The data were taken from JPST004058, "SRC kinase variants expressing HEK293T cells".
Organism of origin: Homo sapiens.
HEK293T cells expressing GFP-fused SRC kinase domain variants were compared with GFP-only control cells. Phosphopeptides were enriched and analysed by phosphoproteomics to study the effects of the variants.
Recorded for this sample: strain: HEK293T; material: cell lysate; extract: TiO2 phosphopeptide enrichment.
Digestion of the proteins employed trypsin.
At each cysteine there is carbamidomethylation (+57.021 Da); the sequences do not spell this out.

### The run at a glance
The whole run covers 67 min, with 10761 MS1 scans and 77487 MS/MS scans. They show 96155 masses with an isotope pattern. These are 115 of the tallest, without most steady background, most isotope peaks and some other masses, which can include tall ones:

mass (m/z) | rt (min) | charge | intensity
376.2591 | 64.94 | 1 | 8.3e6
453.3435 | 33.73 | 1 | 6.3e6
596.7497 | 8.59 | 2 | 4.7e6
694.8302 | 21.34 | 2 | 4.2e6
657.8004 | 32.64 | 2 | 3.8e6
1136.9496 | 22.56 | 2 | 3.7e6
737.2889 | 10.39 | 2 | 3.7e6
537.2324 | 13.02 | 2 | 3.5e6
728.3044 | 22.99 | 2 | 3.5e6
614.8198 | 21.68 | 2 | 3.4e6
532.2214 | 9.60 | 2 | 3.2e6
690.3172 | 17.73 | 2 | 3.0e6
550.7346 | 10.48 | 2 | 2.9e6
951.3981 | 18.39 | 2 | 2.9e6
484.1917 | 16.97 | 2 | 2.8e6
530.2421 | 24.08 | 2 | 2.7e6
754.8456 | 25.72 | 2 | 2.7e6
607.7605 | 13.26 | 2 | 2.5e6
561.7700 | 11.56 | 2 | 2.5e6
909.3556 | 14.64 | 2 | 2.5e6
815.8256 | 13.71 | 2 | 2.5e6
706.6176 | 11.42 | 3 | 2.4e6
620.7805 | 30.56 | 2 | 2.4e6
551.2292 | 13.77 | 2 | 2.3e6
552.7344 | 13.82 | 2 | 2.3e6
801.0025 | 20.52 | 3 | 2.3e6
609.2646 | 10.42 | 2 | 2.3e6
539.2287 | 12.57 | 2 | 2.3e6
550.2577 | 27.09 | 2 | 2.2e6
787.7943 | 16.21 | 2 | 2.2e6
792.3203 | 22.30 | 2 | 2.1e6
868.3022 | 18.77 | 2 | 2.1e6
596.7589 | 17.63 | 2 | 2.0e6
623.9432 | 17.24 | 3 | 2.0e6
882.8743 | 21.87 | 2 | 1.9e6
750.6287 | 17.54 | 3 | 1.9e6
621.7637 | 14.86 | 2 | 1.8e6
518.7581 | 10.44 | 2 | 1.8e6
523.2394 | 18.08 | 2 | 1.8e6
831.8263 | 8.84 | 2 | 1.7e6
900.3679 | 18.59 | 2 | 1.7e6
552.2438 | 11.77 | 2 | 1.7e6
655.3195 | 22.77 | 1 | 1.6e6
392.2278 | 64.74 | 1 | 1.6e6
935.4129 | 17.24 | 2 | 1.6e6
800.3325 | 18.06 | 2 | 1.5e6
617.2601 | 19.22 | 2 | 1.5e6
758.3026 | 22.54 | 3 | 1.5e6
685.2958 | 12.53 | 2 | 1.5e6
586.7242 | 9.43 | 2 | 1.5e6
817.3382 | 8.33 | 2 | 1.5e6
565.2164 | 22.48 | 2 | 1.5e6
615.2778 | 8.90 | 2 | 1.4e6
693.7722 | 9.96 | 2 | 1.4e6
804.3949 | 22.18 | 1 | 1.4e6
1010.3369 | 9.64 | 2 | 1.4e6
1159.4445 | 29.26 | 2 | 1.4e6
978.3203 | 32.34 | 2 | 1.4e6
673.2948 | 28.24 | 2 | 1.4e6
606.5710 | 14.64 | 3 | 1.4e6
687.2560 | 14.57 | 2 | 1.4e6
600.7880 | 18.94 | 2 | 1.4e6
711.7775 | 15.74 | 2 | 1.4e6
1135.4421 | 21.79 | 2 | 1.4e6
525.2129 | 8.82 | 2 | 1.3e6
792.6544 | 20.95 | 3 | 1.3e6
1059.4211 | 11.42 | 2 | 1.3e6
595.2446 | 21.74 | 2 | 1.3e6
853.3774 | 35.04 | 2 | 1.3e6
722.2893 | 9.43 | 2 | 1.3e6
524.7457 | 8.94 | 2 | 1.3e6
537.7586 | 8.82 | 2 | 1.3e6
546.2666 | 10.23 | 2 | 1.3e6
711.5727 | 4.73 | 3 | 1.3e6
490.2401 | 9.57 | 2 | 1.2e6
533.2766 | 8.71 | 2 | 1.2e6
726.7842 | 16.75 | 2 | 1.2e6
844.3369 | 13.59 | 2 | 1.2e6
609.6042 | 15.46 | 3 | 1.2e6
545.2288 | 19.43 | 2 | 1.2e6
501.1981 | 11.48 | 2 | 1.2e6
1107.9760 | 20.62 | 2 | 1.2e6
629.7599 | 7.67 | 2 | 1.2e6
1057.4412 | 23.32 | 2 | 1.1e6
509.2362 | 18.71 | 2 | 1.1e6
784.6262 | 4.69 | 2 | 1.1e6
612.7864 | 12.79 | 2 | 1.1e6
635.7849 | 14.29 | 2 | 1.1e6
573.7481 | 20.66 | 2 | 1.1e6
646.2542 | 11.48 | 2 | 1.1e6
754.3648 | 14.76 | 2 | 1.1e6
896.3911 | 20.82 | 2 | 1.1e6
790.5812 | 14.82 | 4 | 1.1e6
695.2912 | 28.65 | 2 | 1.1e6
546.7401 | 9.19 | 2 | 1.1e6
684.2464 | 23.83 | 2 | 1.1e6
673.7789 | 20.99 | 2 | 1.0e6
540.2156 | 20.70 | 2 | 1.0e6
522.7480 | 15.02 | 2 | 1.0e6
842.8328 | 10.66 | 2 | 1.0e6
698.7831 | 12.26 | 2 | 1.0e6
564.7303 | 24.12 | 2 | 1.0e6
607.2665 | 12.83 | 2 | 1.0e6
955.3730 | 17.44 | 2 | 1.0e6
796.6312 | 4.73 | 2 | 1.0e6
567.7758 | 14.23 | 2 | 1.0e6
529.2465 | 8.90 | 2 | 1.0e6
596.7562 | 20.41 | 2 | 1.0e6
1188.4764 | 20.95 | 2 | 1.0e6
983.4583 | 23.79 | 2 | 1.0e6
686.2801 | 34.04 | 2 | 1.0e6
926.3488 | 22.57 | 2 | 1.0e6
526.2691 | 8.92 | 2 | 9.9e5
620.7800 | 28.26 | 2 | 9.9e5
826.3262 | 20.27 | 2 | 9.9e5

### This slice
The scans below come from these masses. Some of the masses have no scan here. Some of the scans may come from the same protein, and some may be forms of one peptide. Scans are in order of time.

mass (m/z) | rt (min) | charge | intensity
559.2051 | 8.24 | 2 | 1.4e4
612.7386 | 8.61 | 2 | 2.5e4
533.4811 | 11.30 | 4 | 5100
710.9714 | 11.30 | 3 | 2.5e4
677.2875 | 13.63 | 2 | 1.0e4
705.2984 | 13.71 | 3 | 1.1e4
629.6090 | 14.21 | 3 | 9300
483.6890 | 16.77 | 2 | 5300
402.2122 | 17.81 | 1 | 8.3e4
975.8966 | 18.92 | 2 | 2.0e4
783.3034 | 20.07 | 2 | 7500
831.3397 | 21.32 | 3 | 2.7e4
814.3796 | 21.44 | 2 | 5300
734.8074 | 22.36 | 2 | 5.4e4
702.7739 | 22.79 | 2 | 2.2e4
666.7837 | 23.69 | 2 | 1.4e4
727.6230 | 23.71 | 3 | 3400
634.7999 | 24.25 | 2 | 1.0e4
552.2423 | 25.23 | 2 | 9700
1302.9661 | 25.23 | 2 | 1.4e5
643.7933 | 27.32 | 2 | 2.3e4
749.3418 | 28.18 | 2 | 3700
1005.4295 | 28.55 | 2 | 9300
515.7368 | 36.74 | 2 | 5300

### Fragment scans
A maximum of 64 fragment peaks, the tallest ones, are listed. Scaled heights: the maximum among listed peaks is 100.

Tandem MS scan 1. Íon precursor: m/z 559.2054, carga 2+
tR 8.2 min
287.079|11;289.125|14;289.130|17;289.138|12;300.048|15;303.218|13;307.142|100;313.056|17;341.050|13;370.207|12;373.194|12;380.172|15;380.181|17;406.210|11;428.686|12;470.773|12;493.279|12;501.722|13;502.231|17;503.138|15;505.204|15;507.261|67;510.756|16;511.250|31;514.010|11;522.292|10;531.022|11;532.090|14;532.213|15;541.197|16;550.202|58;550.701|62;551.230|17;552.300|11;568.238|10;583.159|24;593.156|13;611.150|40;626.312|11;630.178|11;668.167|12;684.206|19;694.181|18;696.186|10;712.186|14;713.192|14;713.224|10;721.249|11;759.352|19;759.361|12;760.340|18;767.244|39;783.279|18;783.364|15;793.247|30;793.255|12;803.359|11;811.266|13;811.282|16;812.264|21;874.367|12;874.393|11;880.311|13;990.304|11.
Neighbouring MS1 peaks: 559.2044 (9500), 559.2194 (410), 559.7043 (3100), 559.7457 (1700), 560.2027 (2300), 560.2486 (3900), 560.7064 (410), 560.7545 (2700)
Best candidate: Y[Phospho]DDHTVCK (confidence 98%)
From: Inositol hexakisphosphate kinase 1 (IP6K1, Q92551)
Peak labels:
- y2, 307.142
- y3, 406.210
- y4, 507.261
- y6, 759.352
- y6^2+, 380.181
- y7, 874.367
- b4, 611.150
- b5, 712.186
- b6, 811.266
- y5-18, 626.312
- y7-18^2+, 428.686
- b2-18, 341.050
- b5-18, 694.181
- b6-18, 793.255
- a4, 583.159
- a5, 684.206
- parent-18^2+, 550.202
- parent-17^2+, 550.701

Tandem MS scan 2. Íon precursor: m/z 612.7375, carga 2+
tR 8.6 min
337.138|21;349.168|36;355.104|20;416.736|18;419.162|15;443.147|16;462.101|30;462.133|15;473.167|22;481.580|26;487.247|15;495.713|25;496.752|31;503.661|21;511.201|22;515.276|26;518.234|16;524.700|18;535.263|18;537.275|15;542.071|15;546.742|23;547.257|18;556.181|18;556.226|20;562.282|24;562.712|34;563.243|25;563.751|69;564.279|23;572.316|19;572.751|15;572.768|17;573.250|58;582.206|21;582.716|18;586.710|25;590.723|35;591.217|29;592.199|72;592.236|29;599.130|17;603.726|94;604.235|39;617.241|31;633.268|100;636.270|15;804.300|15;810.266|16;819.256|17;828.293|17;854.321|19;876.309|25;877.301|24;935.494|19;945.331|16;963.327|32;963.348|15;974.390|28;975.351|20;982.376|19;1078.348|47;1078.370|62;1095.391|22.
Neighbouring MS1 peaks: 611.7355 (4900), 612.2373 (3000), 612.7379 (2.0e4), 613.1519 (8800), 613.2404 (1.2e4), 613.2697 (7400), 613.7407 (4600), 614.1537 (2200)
Best candidate: TMREDY[Phospho]SDK (confidence 98%)
From: Cyclin-dependent kinase 11A (CDK11A, Q9UQ88) (or a close relative)
Peak labels:
- y3, 349.168
- y4, 592.199
- b4, 518.234
- b5, 633.268
- b6, 876.309
- b7, 963.327
- b8, 1078.348
- y6-17, 819.256
- y7-17, 975.351
- b7-18, 945.331
- b7-18^2+, 473.167
- parent-98^2+, 563.751
- parent-18^2+, 603.726

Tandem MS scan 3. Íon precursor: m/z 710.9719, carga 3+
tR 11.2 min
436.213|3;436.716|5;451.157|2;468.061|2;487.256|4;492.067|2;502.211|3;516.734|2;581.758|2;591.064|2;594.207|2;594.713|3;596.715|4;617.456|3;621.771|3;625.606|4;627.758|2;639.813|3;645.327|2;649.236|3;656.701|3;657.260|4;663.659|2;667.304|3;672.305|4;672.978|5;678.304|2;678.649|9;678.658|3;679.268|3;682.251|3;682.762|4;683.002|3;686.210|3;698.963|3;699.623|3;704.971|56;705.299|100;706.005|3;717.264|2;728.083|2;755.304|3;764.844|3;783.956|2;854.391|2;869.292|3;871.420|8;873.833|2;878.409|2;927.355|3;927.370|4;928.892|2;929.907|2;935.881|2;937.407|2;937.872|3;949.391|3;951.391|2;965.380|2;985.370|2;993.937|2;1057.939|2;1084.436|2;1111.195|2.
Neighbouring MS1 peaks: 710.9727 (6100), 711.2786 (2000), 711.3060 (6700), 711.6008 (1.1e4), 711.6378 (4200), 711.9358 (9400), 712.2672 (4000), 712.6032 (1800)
Best candidate: QEDTENHPKT[Phospho]PESAPENK (confidence 95%)
From: Msx2-interacting protein (SPEN, Q96T58)
Peak labels:
- y4, 487.256
- y6, 645.327
- y8, 871.420
- y8^2+, 436.213
- y13^2+, 764.844
- y16^2+, 937.407
- b6, 717.264
- b8, 951.391
- b11^2+, 679.268
- b16^2+, 935.881
- y8-17, 854.391
- y16-17^2+, 928.892
- b10-98^2+, 581.758
- b16-17^2+, 927.370
- parent-98^3+, 678.304
- parent-18^3+, 704.971
- parent-17^3+, 705.299

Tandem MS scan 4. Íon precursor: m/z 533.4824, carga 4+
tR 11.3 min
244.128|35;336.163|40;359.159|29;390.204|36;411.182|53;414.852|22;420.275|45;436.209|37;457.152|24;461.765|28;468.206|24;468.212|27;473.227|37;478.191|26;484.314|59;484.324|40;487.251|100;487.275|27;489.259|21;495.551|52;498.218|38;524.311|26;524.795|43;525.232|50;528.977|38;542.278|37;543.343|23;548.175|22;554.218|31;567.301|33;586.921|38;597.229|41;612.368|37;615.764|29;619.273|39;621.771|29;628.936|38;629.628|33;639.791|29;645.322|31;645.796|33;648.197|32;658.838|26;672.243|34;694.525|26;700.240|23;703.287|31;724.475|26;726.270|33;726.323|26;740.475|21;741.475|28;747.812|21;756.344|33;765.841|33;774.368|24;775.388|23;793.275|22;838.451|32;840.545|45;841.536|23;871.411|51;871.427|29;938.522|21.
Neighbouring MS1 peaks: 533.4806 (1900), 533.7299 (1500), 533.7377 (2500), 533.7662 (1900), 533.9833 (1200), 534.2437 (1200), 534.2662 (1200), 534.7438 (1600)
Same neutral mass as scan 3, in a different charge state and at about the same time. The peaks in common include scan 3's y4, y6, y8 and y8^2+.
Best candidate: QEDTENHPKT[Phospho]PESAPENK (confidence 90%)
From: Msx2-interacting protein (SPEN, Q96T58)
Peak labels:
- y3, 390.204
- y4, 487.251
- y4^2+, 244.128
- y6, 645.322
- y7, 774.368
- y8, 871.411
- y8^2+, 436.209
- y15^3+, 586.921
- y7-18, 756.344
- y12-98^2+, 658.838
- b4-17, 457.152
- b6-17, 700.240
- parent-18^4+, 528.977

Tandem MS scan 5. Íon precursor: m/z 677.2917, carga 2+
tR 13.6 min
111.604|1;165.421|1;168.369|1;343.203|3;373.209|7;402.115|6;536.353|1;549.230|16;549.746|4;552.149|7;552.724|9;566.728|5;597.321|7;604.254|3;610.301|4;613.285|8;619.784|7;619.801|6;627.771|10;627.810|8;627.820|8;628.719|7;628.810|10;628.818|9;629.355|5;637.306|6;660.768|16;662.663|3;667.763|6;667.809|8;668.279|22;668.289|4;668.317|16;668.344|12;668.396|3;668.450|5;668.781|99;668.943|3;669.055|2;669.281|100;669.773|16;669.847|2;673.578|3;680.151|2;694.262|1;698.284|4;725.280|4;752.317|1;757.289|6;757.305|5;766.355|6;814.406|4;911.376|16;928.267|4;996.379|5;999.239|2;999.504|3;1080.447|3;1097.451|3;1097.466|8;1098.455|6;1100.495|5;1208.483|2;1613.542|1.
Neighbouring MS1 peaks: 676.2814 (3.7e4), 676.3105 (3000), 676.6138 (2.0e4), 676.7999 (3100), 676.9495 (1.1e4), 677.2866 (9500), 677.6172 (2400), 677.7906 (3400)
Best candidate: QQWY[Phospho]AQQHGK (confidence 90%)
From: Protein salvador homolog 1 (SAV1, Q9H4B6)
Peak labels:
- y6, 668.344
- y7, 911.376
- y8, 1097.451
- y8^2+, 549.230
- y9-17, 1208.483
- b8-18^2+, 566.728
- parent-18^2+, 668.289
- parent-17^2+, 668.781
- parent-17^2+ isotope, 669.281

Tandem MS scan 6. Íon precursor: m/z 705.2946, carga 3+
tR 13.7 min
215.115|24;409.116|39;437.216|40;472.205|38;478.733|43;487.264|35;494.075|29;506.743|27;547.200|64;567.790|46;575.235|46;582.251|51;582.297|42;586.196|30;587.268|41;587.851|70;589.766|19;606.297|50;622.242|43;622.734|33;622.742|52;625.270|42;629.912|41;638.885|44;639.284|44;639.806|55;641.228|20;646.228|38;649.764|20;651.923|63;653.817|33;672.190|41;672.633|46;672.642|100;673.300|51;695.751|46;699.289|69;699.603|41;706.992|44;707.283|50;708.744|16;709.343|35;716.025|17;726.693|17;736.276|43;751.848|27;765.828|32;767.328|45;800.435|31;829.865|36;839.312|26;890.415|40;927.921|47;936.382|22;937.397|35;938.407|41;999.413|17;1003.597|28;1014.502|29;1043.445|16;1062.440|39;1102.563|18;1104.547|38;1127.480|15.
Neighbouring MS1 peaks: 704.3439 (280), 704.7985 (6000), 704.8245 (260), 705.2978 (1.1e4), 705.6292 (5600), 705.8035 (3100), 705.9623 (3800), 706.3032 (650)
Best candidate: [Gln->pyro-Glu]-QEDTENHPKTPES[Phospho]APENK (confidence 85%)
From: Msx2-interacting protein (SPEN, Q96T58)
Peak labels:
- y11^2+, 639.284
- y16^2+, 937.397
- y16^3+, 625.270
- b5, 586.196
- b9, 1062.440
- b10^2+, 582.251
- y6-18, 707.283
- parent-98^3+, 672.633
- parent-18^3+, 699.289
- parent-17^3+, 699.603

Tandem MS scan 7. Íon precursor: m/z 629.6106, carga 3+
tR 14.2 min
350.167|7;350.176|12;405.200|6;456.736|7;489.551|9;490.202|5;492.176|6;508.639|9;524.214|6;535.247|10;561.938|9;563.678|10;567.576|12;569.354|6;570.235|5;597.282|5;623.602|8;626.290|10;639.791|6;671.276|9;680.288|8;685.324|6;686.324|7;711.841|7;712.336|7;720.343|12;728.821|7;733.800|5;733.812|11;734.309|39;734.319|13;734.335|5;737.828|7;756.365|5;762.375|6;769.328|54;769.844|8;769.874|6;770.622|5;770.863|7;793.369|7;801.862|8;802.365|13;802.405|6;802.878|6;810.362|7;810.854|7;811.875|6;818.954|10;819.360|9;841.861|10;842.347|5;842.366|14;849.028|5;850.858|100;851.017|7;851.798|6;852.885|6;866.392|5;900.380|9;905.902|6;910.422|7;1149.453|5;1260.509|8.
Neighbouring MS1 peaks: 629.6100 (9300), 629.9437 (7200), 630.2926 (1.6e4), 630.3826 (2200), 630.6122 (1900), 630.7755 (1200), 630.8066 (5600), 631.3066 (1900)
Best candidate: SVYATM[Oxidation]GDHENRS[Phospho]PVK (confidence 85%); or SVYAT[Phospho]M[Oxidation]GDHENRSPVK (confidence 5%)
Too few site-determining ions to place the modification firmly.
From: Msx2-interacting protein (SPEN, Q96T58)
Peak labels, assuming the first:
- y12^2+, 733.812
- y13^2+, 769.328
- y14^2+, 850.858
- y14^3+, 567.576
- y15^2+, 900.380
- b3, 350.167
- y6-18, 762.375
- y13-98^2+, 720.343
- y14-98^2+, 801.862
- y14-18^2+, 841.861
- y14-17^2+, 842.347
- b12-18^2+, 680.288
- parent-18^3+, 623.602
- y12^2+ isotope, 734.319
- y14-98^2+ isotope, 802.365
- y14-18^2+ isotope, 842.366

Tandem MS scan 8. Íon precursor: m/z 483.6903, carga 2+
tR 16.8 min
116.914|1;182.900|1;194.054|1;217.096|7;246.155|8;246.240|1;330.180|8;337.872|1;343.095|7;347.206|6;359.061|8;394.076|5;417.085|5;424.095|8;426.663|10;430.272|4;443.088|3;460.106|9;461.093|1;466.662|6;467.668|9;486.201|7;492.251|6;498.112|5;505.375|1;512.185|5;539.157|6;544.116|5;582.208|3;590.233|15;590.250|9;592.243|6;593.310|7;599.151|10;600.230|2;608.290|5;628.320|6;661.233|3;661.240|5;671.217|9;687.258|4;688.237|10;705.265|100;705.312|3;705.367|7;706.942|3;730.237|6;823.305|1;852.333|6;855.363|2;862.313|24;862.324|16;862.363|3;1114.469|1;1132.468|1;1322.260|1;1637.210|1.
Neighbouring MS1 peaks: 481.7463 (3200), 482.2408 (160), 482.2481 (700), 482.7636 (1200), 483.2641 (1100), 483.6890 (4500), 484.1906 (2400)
Best candidate: NFDY[Phospho]TAR (confidence 99%)
From: ATP-dependent RNA helicase DHX29 (DHX29, Q7Z478)
Peak labels:
- y2, 246.155
- y3, 347.206
- y4, 590.233
- y5, 705.265
- y6, 852.333
- y6^2+, 426.663
- y3-17, 330.180
- y5-18, 687.258
- y5-17, 688.237

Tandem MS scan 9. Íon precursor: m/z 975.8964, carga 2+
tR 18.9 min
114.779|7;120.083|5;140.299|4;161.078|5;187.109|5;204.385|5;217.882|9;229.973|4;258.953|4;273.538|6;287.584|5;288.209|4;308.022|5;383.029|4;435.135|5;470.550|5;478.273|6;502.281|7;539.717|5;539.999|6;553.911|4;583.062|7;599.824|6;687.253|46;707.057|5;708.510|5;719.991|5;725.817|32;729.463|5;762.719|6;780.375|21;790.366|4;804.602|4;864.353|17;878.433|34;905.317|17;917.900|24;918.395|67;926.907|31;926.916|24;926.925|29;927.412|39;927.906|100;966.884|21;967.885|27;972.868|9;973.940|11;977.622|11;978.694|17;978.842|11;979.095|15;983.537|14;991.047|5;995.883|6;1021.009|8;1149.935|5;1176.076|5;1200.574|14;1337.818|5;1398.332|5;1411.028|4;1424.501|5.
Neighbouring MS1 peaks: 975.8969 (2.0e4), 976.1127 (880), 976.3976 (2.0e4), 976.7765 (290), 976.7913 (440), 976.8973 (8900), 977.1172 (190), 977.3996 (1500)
Best candidate: SVY[Phospho]ATMGDHENRS[Phospho]PVK (confidence 65%); or S[Phospho]VYATMGDHENRS[Phospho]PVK (confidence 25%)
Too few site-determining ions to place the modification firmly.
From: Msx2-interacting protein (SPEN, Q96T58)
Peak labels, assuming the first:
- y6, 780.375
- y12^2+, 725.817
- b2, 187.109
- b8, 905.317
- parent-98^2+, 926.907
- parent-18^2+, 966.884
- parent-98^2+ isotope, 927.412

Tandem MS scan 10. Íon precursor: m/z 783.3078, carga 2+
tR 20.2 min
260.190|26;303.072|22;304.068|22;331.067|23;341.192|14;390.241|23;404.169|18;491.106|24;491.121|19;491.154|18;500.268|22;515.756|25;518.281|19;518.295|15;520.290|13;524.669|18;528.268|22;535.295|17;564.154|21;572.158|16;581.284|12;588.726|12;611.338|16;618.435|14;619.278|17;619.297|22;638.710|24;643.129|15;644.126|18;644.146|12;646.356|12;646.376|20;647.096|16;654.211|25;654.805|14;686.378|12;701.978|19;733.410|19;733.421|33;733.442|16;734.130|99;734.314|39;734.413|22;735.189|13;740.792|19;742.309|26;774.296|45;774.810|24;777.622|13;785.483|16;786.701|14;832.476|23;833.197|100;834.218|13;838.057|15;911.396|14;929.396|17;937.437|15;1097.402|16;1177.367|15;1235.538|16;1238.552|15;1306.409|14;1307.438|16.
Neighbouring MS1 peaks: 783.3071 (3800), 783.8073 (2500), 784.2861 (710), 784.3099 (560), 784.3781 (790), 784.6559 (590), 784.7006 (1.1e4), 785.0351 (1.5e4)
Best candidate: SY[Phospho]CY[Phospho]VSKEELK (confidence 99%)
From: Isopentenyl-diphosphate Delta-isomerase 1 (IDI1, Q13907)
Peak labels:
- y4, 518.281
- y5, 646.376
- y6, 733.410
- y7, 832.476
- y9, 1235.538
- b2, 331.067
- b4, 734.130
- b5, 833.197
- b7^2+, 524.669
- b8, 1177.367
- b9, 1306.409
- y4-18, 500.268
- a2, 303.072
- parent-98^2+, 734.314
- parent-18^2+, 774.296
- internal-Y[Phospho]CY[Phospho], 647.096

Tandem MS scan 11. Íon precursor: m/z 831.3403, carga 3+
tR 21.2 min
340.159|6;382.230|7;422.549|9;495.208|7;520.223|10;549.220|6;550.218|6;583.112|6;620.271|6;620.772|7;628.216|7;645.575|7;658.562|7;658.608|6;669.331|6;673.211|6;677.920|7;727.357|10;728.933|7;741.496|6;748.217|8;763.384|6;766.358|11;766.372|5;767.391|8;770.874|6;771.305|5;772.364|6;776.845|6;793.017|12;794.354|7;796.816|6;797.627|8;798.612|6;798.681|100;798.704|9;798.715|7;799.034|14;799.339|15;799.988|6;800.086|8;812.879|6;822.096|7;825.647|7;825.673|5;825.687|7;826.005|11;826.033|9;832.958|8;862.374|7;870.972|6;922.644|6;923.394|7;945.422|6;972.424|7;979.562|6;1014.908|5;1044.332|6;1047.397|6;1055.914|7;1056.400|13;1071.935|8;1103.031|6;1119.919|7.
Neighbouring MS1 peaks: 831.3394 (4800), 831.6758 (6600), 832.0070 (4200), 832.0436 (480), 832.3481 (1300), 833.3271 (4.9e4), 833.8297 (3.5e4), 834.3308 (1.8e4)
Best candidate: RPQS[Phospho]PGAS[Phospho]PSQAERLPSDS[Phospho]ER (confidence 15%); or RPQS[Phospho]PGAS[Phospho]PSQAERLPS[Phospho]DSER (confidence 15%); or RPQS[Phospho]PGASPS[Phospho]QAERLPSDS[Phospho]ER (confidence 10%); or RPQS[Phospho]PGASPS[Phospho]QAERLPS[Phospho]DSER (confidence 10%)
Too few site-determining ions to place the modification firmly.
From: Msx2-interacting protein (SPEN, Q96T58), if the peptide is right
Peak labels, assuming the first:
- y5, 673.211
- y8^2+, 520.223
- y10^2+, 620.271
- y18^2+, 1055.914
- y19^2+, 1119.919
- b4, 549.220
- y13-98^2+, 727.357
- y17-98^2+, 923.394
- y18-17^2+, 1047.397
- b14-17^2+, 796.816
- b15-98^2+, 812.879
- parent-98^3+, 798.681
- parent-17^3+, 825.673
- internal-PSQAER, 669.331
- y10^2+ isotope, 620.772
- parent-17^3+ isotope, 826.005

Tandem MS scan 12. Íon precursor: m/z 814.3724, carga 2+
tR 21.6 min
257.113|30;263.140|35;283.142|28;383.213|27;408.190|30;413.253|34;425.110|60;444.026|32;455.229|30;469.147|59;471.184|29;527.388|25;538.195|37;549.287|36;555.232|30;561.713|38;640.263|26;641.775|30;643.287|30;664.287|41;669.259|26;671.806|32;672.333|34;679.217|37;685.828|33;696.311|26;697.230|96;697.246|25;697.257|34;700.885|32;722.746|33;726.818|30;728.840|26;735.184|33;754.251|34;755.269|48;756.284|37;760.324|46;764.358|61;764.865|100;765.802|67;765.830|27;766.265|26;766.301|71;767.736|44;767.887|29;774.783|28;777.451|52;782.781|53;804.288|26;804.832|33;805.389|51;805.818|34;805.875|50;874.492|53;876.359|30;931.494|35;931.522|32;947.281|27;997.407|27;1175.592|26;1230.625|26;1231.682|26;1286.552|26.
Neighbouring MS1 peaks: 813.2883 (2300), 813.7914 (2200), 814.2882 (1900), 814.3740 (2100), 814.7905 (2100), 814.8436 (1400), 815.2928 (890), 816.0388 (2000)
Best candidate: GGGGGPAY[Phospho]GPPPSLHAR (confidence 90%)
From: Msx2-interacting protein (SPEN, Q96T58)
Peak labels:
- y3, 383.213
- y7, 777.451
- y8, 874.492
- y9, 931.522
- y12^2+, 671.806
- y14^2+, 728.840
- b8, 697.230
- b9, 754.251
- b8-18, 679.217
- parent-17^2+, 805.875

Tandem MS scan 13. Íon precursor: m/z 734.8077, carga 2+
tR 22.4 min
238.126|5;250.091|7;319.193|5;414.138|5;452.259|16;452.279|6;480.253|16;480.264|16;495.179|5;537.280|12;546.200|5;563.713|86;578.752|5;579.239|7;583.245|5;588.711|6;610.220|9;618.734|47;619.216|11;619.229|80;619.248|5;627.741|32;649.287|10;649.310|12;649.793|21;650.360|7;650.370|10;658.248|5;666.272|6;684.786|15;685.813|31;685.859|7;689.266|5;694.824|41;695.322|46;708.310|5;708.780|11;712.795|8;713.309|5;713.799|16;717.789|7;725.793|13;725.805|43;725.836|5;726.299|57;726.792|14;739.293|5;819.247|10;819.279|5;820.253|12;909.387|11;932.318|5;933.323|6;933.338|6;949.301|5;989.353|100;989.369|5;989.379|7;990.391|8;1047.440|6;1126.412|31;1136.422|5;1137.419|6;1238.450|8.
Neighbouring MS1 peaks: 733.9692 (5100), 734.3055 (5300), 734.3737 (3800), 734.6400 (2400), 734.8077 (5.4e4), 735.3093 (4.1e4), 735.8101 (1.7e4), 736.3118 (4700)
Best candidate: TLQHGLY[Phospho]Y[Phospho]ASR (confidence 98%)
From: Msx2-interacting protein (SPEN, Q96T58)
Peak labels:
- y5, 819.247
- y6, 932.318
- y7, 989.353
- y7^2+, 495.179
- y8, 1126.412
- y8^2+, 563.713
- y9^2+, 627.741
- b4, 480.253
- b5, 537.280
- b6, 650.360
- b8, 1136.422
- y9-18^2+, 618.734
- y9-17^2+, 619.229
- a4, 452.259
- parent-98^2+, 685.813
- parent-18^2+, 725.793
- parent-17^2+, 726.299
- y6 isotope, 933.323
- b8 isotope, 1137.419

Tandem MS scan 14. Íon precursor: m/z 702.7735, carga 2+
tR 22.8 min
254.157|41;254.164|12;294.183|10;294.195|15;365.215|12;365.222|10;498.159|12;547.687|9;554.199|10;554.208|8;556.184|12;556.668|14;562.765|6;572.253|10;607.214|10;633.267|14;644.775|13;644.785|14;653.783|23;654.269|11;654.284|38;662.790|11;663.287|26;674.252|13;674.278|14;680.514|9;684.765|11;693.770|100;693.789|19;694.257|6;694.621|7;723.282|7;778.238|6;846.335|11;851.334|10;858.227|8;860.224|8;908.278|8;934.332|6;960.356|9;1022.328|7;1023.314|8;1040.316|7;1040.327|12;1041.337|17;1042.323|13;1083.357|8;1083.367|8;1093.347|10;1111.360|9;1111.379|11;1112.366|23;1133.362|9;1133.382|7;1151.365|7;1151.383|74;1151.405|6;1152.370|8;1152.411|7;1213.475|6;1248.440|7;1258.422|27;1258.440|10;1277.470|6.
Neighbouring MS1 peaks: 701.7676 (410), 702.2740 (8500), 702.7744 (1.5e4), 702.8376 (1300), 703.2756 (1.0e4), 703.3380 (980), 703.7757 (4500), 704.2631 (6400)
Best candidate: RPGY[Phospho]GAY[Phospho]DAFK (confidence 99%)
From: Eukaryotic translation initiation factor 2 subunit 1 (EIF2S1, P05198)
Peak labels:
- y2, 294.183
- y3, 365.215
- y5, 723.282
- y7, 851.334
- y8^2+, 547.687
- y9, 1151.383
- y10, 1248.440
- b2, 254.164
- b4, 554.208
- b8, 1040.327
- b9, 1111.360
- b9^2+, 556.184
- b10, 1258.440
- y9-18, 1133.382
- b7-17, 908.278
- b8-18, 1022.328
- b8-17, 1023.314
- b9-18, 1093.347
- a9, 1083.367
- parent-98^2+, 653.783
- parent-18^2+, 693.770
- parent-17^2+, 694.257

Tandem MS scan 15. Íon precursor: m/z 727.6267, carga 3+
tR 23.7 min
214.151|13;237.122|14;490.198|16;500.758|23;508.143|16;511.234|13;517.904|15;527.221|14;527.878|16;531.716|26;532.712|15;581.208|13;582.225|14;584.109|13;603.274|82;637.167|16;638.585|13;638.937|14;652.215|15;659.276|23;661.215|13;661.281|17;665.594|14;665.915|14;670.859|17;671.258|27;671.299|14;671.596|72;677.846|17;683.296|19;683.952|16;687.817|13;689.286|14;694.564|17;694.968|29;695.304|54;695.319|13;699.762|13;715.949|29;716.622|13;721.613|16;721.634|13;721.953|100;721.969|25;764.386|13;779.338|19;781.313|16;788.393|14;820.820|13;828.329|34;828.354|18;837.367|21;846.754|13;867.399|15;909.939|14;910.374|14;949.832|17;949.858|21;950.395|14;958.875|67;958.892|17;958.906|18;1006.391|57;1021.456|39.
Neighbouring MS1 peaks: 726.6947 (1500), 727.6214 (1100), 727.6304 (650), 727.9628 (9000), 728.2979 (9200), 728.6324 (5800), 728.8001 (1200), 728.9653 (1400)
Best candidate: TYY[Phospho]ESVRT[Phospho]PGTYPEDSR (confidence 60%); or TYY[Phospho]ES[Phospho]VRTPGTYPEDSR (confidence 15%); or TYYES[Phospho]VRT[Phospho]PGTYPEDSR (confidence 10%)
Too few site-determining ions to place the modification firmly.
From: Msx2-interacting protein (SPEN, Q96T58)
Peak labels, assuming the first:
- y5, 603.274
- y7, 867.399
- y9, 1021.456
- y9^2+, 511.234
- y14^2+, 837.367
- y15^2+, 958.875
- b3, 508.143
- b7^2+, 490.198
- y14-18^2+, 828.354
- y15-18^2+, 949.858
- b8-98^2+, 531.716
- b11-98^2+, 659.276
- b11-17^2+, 699.762
- a2, 237.122
- parent-98^3+, 694.968
- parent-18^3+, 721.613
- parent-17^3+, 721.953
- parent-98^3+ isotope, 695.304

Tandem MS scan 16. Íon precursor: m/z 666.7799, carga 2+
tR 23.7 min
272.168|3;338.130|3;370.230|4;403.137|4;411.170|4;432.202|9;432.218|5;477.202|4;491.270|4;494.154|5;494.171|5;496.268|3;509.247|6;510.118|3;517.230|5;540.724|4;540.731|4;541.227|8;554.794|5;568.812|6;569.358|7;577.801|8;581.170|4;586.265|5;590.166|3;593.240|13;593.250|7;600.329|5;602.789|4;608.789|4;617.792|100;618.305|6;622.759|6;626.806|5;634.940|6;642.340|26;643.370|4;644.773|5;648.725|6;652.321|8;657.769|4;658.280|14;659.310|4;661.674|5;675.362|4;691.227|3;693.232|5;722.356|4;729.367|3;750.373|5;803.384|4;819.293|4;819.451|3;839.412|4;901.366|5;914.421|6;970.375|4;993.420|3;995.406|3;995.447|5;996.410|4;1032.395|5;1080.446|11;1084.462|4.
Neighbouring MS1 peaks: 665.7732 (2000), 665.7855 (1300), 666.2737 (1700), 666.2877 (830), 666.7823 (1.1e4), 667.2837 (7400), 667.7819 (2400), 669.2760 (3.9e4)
Best candidate: S[Phospho]RSLS[Phospho]PICPR (confidence 40%); or S[Phospho]RS[Phospho]LSPICPR (confidence 25%); or SRS[Phospho]LS[Phospho]PICPR (confidence 25%)
Too few site-determining ions to place the modification firmly.
From: Mitochondria-eating protein (SPATA18, Q8TC71)
Peak labels, assuming the first:
- y2, 272.168
- y3, 432.202
- y5, 642.340
- b5, 691.227
- b7, 901.366
- b5-98, 593.240
- b7-98, 803.384
- parent-98^2+, 617.792
- parent-18^2+, 657.769
- parent-17^2+, 658.280

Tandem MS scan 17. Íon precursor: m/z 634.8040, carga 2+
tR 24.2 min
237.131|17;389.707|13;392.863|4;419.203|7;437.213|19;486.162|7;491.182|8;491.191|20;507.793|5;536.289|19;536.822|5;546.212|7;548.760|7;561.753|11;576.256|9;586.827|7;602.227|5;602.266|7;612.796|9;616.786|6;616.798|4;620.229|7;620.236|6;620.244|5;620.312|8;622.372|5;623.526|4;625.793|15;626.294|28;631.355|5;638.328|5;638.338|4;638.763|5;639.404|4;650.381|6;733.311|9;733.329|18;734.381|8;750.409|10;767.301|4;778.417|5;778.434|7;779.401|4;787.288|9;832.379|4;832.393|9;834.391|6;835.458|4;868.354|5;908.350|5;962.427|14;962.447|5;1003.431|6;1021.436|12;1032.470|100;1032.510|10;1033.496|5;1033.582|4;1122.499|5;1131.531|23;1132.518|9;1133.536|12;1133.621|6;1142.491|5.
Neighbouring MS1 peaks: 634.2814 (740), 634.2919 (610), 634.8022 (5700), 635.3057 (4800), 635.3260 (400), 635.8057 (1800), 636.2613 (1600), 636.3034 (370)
Best candidate: HVAEVLEY[Phospho]TK (confidence 99%)
From: Eukaryotic translation initiation factor 2 subunit 1 (EIF2S1, P05198)
Peak labels:
- y3, 491.191
- y4, 620.236
- y5, 733.311
- y6, 832.379
- y8, 1032.470
- y9, 1131.531
- b2, 237.131
- b4, 437.213
- b5, 536.289
- b7, 778.417
- b7^2+, 389.707
- b8, 1021.436
- b9, 1122.499
- b9^2+, 561.753
- y4-18, 602.227
- b4-18, 419.203
- b6-18, 631.355
- b8-18, 1003.431
- parent-18^2+, 625.793
- parent-17^2+, 626.294
- internal-LEY[Phospho], 486.162

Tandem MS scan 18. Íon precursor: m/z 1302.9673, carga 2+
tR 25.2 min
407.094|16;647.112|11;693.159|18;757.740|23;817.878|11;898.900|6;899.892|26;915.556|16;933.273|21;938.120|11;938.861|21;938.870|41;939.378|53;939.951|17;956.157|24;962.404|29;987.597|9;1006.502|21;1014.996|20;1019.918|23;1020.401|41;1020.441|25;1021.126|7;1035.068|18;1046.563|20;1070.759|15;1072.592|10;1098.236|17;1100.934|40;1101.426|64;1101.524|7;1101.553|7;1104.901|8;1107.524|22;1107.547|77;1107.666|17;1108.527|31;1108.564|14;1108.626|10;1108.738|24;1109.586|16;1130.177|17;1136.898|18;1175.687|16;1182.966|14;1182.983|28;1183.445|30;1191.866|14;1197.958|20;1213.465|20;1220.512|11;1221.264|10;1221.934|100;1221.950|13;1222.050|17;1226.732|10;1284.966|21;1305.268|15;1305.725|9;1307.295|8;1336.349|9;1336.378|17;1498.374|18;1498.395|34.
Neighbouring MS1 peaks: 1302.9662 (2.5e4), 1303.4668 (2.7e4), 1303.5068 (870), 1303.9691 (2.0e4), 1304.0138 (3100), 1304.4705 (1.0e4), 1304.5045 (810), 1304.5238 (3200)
Best candidate: no confident match

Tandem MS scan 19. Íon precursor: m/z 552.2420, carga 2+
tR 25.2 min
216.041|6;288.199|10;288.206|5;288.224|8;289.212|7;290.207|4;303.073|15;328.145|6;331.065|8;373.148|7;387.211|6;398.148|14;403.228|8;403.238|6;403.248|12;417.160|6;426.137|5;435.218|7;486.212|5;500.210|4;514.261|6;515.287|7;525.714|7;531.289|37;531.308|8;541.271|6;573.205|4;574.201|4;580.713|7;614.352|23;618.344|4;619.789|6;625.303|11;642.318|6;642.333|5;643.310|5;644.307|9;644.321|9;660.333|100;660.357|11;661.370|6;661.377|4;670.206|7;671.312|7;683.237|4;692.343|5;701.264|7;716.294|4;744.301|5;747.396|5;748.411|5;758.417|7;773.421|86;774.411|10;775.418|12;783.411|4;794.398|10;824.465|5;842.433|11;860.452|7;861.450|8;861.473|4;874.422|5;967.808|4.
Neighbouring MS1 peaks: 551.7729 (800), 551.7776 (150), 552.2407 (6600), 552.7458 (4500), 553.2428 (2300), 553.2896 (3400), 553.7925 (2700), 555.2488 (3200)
Best candidate: Y[Phospho]SLEQDIR (confidence 99%)
From: Epidermal growth factor receptor substrate 15-like 1 (EPS15L1, Q9UBC2)
Peak labels:
- y2, 288.206
- y3, 403.228
- y4, 531.289
- y5, 660.333
- y6, 773.421
- y6^2+, 387.211
- y7, 860.452
- b2, 331.065
- b4, 573.205
- b5, 701.264
- y4-17, 514.261
- y5-18, 642.318
- y5-17, 643.310
- y7-18, 842.433
- b3-18, 426.137
- b5-18, 683.237
- a1, 216.041
- a2, 303.073

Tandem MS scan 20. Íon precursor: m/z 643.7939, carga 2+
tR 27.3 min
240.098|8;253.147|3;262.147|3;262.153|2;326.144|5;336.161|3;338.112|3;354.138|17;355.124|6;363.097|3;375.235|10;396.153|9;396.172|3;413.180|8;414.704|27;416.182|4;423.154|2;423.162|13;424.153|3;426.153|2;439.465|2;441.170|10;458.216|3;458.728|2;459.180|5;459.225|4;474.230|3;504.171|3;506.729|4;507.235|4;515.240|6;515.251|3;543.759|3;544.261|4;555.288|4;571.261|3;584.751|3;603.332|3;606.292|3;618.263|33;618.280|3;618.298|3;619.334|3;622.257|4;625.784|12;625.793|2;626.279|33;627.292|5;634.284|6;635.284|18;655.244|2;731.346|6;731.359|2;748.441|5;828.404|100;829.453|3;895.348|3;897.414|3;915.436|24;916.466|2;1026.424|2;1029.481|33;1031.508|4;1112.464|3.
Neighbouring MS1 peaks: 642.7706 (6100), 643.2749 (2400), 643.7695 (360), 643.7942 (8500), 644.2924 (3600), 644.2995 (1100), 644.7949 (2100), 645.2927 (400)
Best candidate: EQNSPIY[Phospho]ISR (confidence 99%)
From: Protein lin-7 homolog A (LIN7A, O14910) (or a close relative)
Peak labels:
- y2, 262.153
- y3, 375.235
- y4, 618.263
- y5, 731.346
- y6, 828.404
- y6^2+, 414.704
- y7, 915.436
- y7^2+, 458.216
- y8, 1029.481
- y8^2+, 515.240
- b4, 459.180
- b9, 1112.464
- y7-18, 897.414
- y8-17^2+, 506.729
- b2-18, 240.098
- b3-18, 354.138
- b3-17, 355.124
- b4-18, 441.170
- parent-17^2+, 635.284
- y8-17^2+ isotope, 507.235

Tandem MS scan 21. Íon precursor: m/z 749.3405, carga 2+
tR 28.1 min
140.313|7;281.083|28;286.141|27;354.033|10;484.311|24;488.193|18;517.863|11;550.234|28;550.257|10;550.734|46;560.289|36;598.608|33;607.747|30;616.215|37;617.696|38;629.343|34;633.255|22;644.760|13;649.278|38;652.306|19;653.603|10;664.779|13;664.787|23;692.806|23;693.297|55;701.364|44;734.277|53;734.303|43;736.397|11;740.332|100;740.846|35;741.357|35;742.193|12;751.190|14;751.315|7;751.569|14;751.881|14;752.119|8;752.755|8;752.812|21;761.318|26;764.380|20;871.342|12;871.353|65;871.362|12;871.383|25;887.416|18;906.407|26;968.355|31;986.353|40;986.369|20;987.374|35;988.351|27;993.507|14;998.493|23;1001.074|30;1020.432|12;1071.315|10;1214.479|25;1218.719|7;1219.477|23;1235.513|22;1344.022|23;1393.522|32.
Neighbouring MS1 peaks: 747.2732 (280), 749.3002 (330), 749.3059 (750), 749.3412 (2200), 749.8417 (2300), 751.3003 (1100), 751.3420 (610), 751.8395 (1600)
Best candidate: IGIDIDHTQSY[Phospho]R (confidence 99%)
From: Msx2-interacting protein (SPEN, Q96T58)
Peak labels:
- y5, 734.277
- y6, 871.342
- y7, 986.369
- y8^2+, 550.234
- y9, 1214.479
- y9^2+, 607.747
- y11^2+, 692.806
- b7, 764.380
- b9, 993.507
- y4-17, 616.215
- y7-18, 968.355
- a7, 736.397
- parent-18^2+, 740.332
- internal-GID, 286.141

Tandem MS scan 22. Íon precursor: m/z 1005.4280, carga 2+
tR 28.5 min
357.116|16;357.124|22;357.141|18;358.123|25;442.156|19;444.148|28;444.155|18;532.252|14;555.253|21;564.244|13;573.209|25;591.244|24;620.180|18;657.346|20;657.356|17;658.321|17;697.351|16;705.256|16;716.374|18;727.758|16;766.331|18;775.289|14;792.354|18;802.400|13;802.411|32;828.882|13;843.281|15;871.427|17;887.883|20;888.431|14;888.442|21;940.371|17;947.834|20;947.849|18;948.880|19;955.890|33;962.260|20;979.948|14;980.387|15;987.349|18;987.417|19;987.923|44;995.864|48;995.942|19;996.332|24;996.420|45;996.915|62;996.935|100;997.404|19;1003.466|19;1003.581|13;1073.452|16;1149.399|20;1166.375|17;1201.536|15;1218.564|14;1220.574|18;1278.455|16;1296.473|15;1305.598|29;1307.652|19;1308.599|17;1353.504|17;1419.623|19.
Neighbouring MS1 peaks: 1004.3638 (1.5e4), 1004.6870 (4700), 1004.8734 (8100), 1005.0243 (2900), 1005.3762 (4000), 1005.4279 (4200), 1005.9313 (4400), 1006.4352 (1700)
Best candidate: IY[Phospho]SFNSTNDSSGPANLDK (confidence 98%)
From: ATP-dependent RNA helicase DHX29 (DHX29, Q7Z478)
Peak labels:
- y6, 657.356
- y9, 888.442
- y10, 1003.466
- y12, 1218.564
- y13, 1305.598
- y14, 1419.623
- y17^2+, 948.880
- b2, 357.124
- b3, 444.155
- b5, 705.256
- b11, 1296.473
- b12, 1353.504
- y7-17, 697.351
- y9-17, 871.427
- y12-17, 1201.536
- y17-17^2+, 940.371
- b4-18, 573.209
- b11-18, 1278.455
- parent-18^2+, 996.420
- parent-17^2+, 996.915

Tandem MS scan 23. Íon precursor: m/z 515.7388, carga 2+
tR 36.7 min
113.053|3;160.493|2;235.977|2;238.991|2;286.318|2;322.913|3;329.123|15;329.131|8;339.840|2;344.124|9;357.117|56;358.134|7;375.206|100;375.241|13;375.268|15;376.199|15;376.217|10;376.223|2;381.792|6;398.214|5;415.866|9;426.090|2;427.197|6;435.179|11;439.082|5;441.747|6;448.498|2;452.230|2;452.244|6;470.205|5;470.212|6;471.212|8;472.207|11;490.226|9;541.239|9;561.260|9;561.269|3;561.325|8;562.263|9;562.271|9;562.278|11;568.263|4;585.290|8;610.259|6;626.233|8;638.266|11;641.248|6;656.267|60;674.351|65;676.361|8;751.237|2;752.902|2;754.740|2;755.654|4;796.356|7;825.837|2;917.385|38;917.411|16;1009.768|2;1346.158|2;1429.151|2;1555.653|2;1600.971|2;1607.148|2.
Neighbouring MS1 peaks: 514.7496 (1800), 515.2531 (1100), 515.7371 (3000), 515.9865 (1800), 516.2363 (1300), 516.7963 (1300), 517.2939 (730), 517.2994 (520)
Best candidate: LY[Phospho]LADPMK (confidence 99%)
From: Signal recognition particle 9 kDa protein (SRP9, P49458)
Peak labels:
- y3, 375.206
- y4, 490.226
- y5, 561.269
- y6, 674.351
- y7, 917.385
- b2, 357.117
- b3, 470.205
- b4, 541.239
- b5, 656.267
- b5-18, 638.266
- a2, 329.123
- internal-DPM, 344.124

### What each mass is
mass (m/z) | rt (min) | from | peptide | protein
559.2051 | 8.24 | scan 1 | Y[Phospho]DDHTVCK | IP6K1
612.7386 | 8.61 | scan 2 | TMREDY[Phospho]SDK | CDK11A (or a close relative)
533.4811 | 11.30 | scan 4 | QEDTENHPKT[Phospho]PESAPENK | SPEN
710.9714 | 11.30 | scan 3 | QEDTENHPKT[Phospho]PESAPENK | SPEN
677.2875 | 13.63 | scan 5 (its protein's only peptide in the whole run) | QQWY[Phospho]AQQHGK | SAV1 (rests on one peptide)
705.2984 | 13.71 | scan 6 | [Gln->pyro-Glu]-QEDTENHPKTPES[Phospho]APENK | SPEN
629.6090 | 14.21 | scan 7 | SVYATM[Oxidation]GDHENRS[Phospho]PVK (site uncertain) | SPEN
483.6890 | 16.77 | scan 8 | NFDY[Phospho]TAR | DHX29
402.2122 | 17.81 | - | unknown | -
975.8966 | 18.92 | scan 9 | SVY[Phospho]ATMGDHENRS[Phospho]PVK (site uncertain) | SPEN
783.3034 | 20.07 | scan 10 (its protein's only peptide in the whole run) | SY[Phospho]CY[Phospho]VSKEELK | IDI1 (rests on one peptide)
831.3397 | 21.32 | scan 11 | RPQS[Phospho]PGAS[Phospho]PSQAERLPSDS[Phospho]ER (only a guess) | SPEN, if the peptide is right
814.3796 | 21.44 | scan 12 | GGGGGPAY[Phospho]GPPPSLHAR | SPEN
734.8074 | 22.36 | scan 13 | TLQHGLY[Phospho]Y[Phospho]ASR | SPEN
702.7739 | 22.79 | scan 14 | RPGY[Phospho]GAY[Phospho]DAFK | EIF2S1
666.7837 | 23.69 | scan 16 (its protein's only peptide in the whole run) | S[Phospho]RSLS[Phospho]PICPR (site uncertain) | SPATA18 (rests on one peptide)
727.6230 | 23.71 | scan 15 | TYY[Phospho]ESVRT[Phospho]PGTYPEDSR (site uncertain) | SPEN
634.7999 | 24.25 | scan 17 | HVAEVLEY[Phospho]TK | EIF2S1
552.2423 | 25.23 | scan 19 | Y[Phospho]SLEQDIR | EPS15L1
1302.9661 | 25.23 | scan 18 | unknown | -
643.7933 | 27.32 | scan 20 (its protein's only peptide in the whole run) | EQNSPIY[Phospho]ISR | LIN7A (or a close relative) (rests on one peptide)
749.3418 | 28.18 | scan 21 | IGIDIDHTQSY[Phospho]R | SPEN
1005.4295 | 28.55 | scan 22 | IY[Phospho]SFNSTNDSSGPANLDK | DHX29
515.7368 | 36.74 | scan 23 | LY[Phospho]LADPMK | SRP9

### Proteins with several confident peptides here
- Scans 3, 4, 6, 7, 9, 12, 13, 15 and 21: 6 peptides of Msx2-interacting protein (SPEN, Q96T58). These scans cover residues 109-125, 177-187, 631-647, 1159-1170, 1610-1627 and 1906-1921 of its 3664 residues. Scan 11 may belong here too.
- Scans 8 and 22: 2 peptides of ATP-dependent RNA helicase DHX29 (DHX29, Q7Z478). These scans cover residues 66-83 and 366-372 of its 1369 residues.
- Scans 14 and 17: 2 peptides of Eukaryotic translation initiation factor 2 subunit 1 (EIF2S1, P05198). These scans cover residues 114-123 and 144-154 of its 315 residues.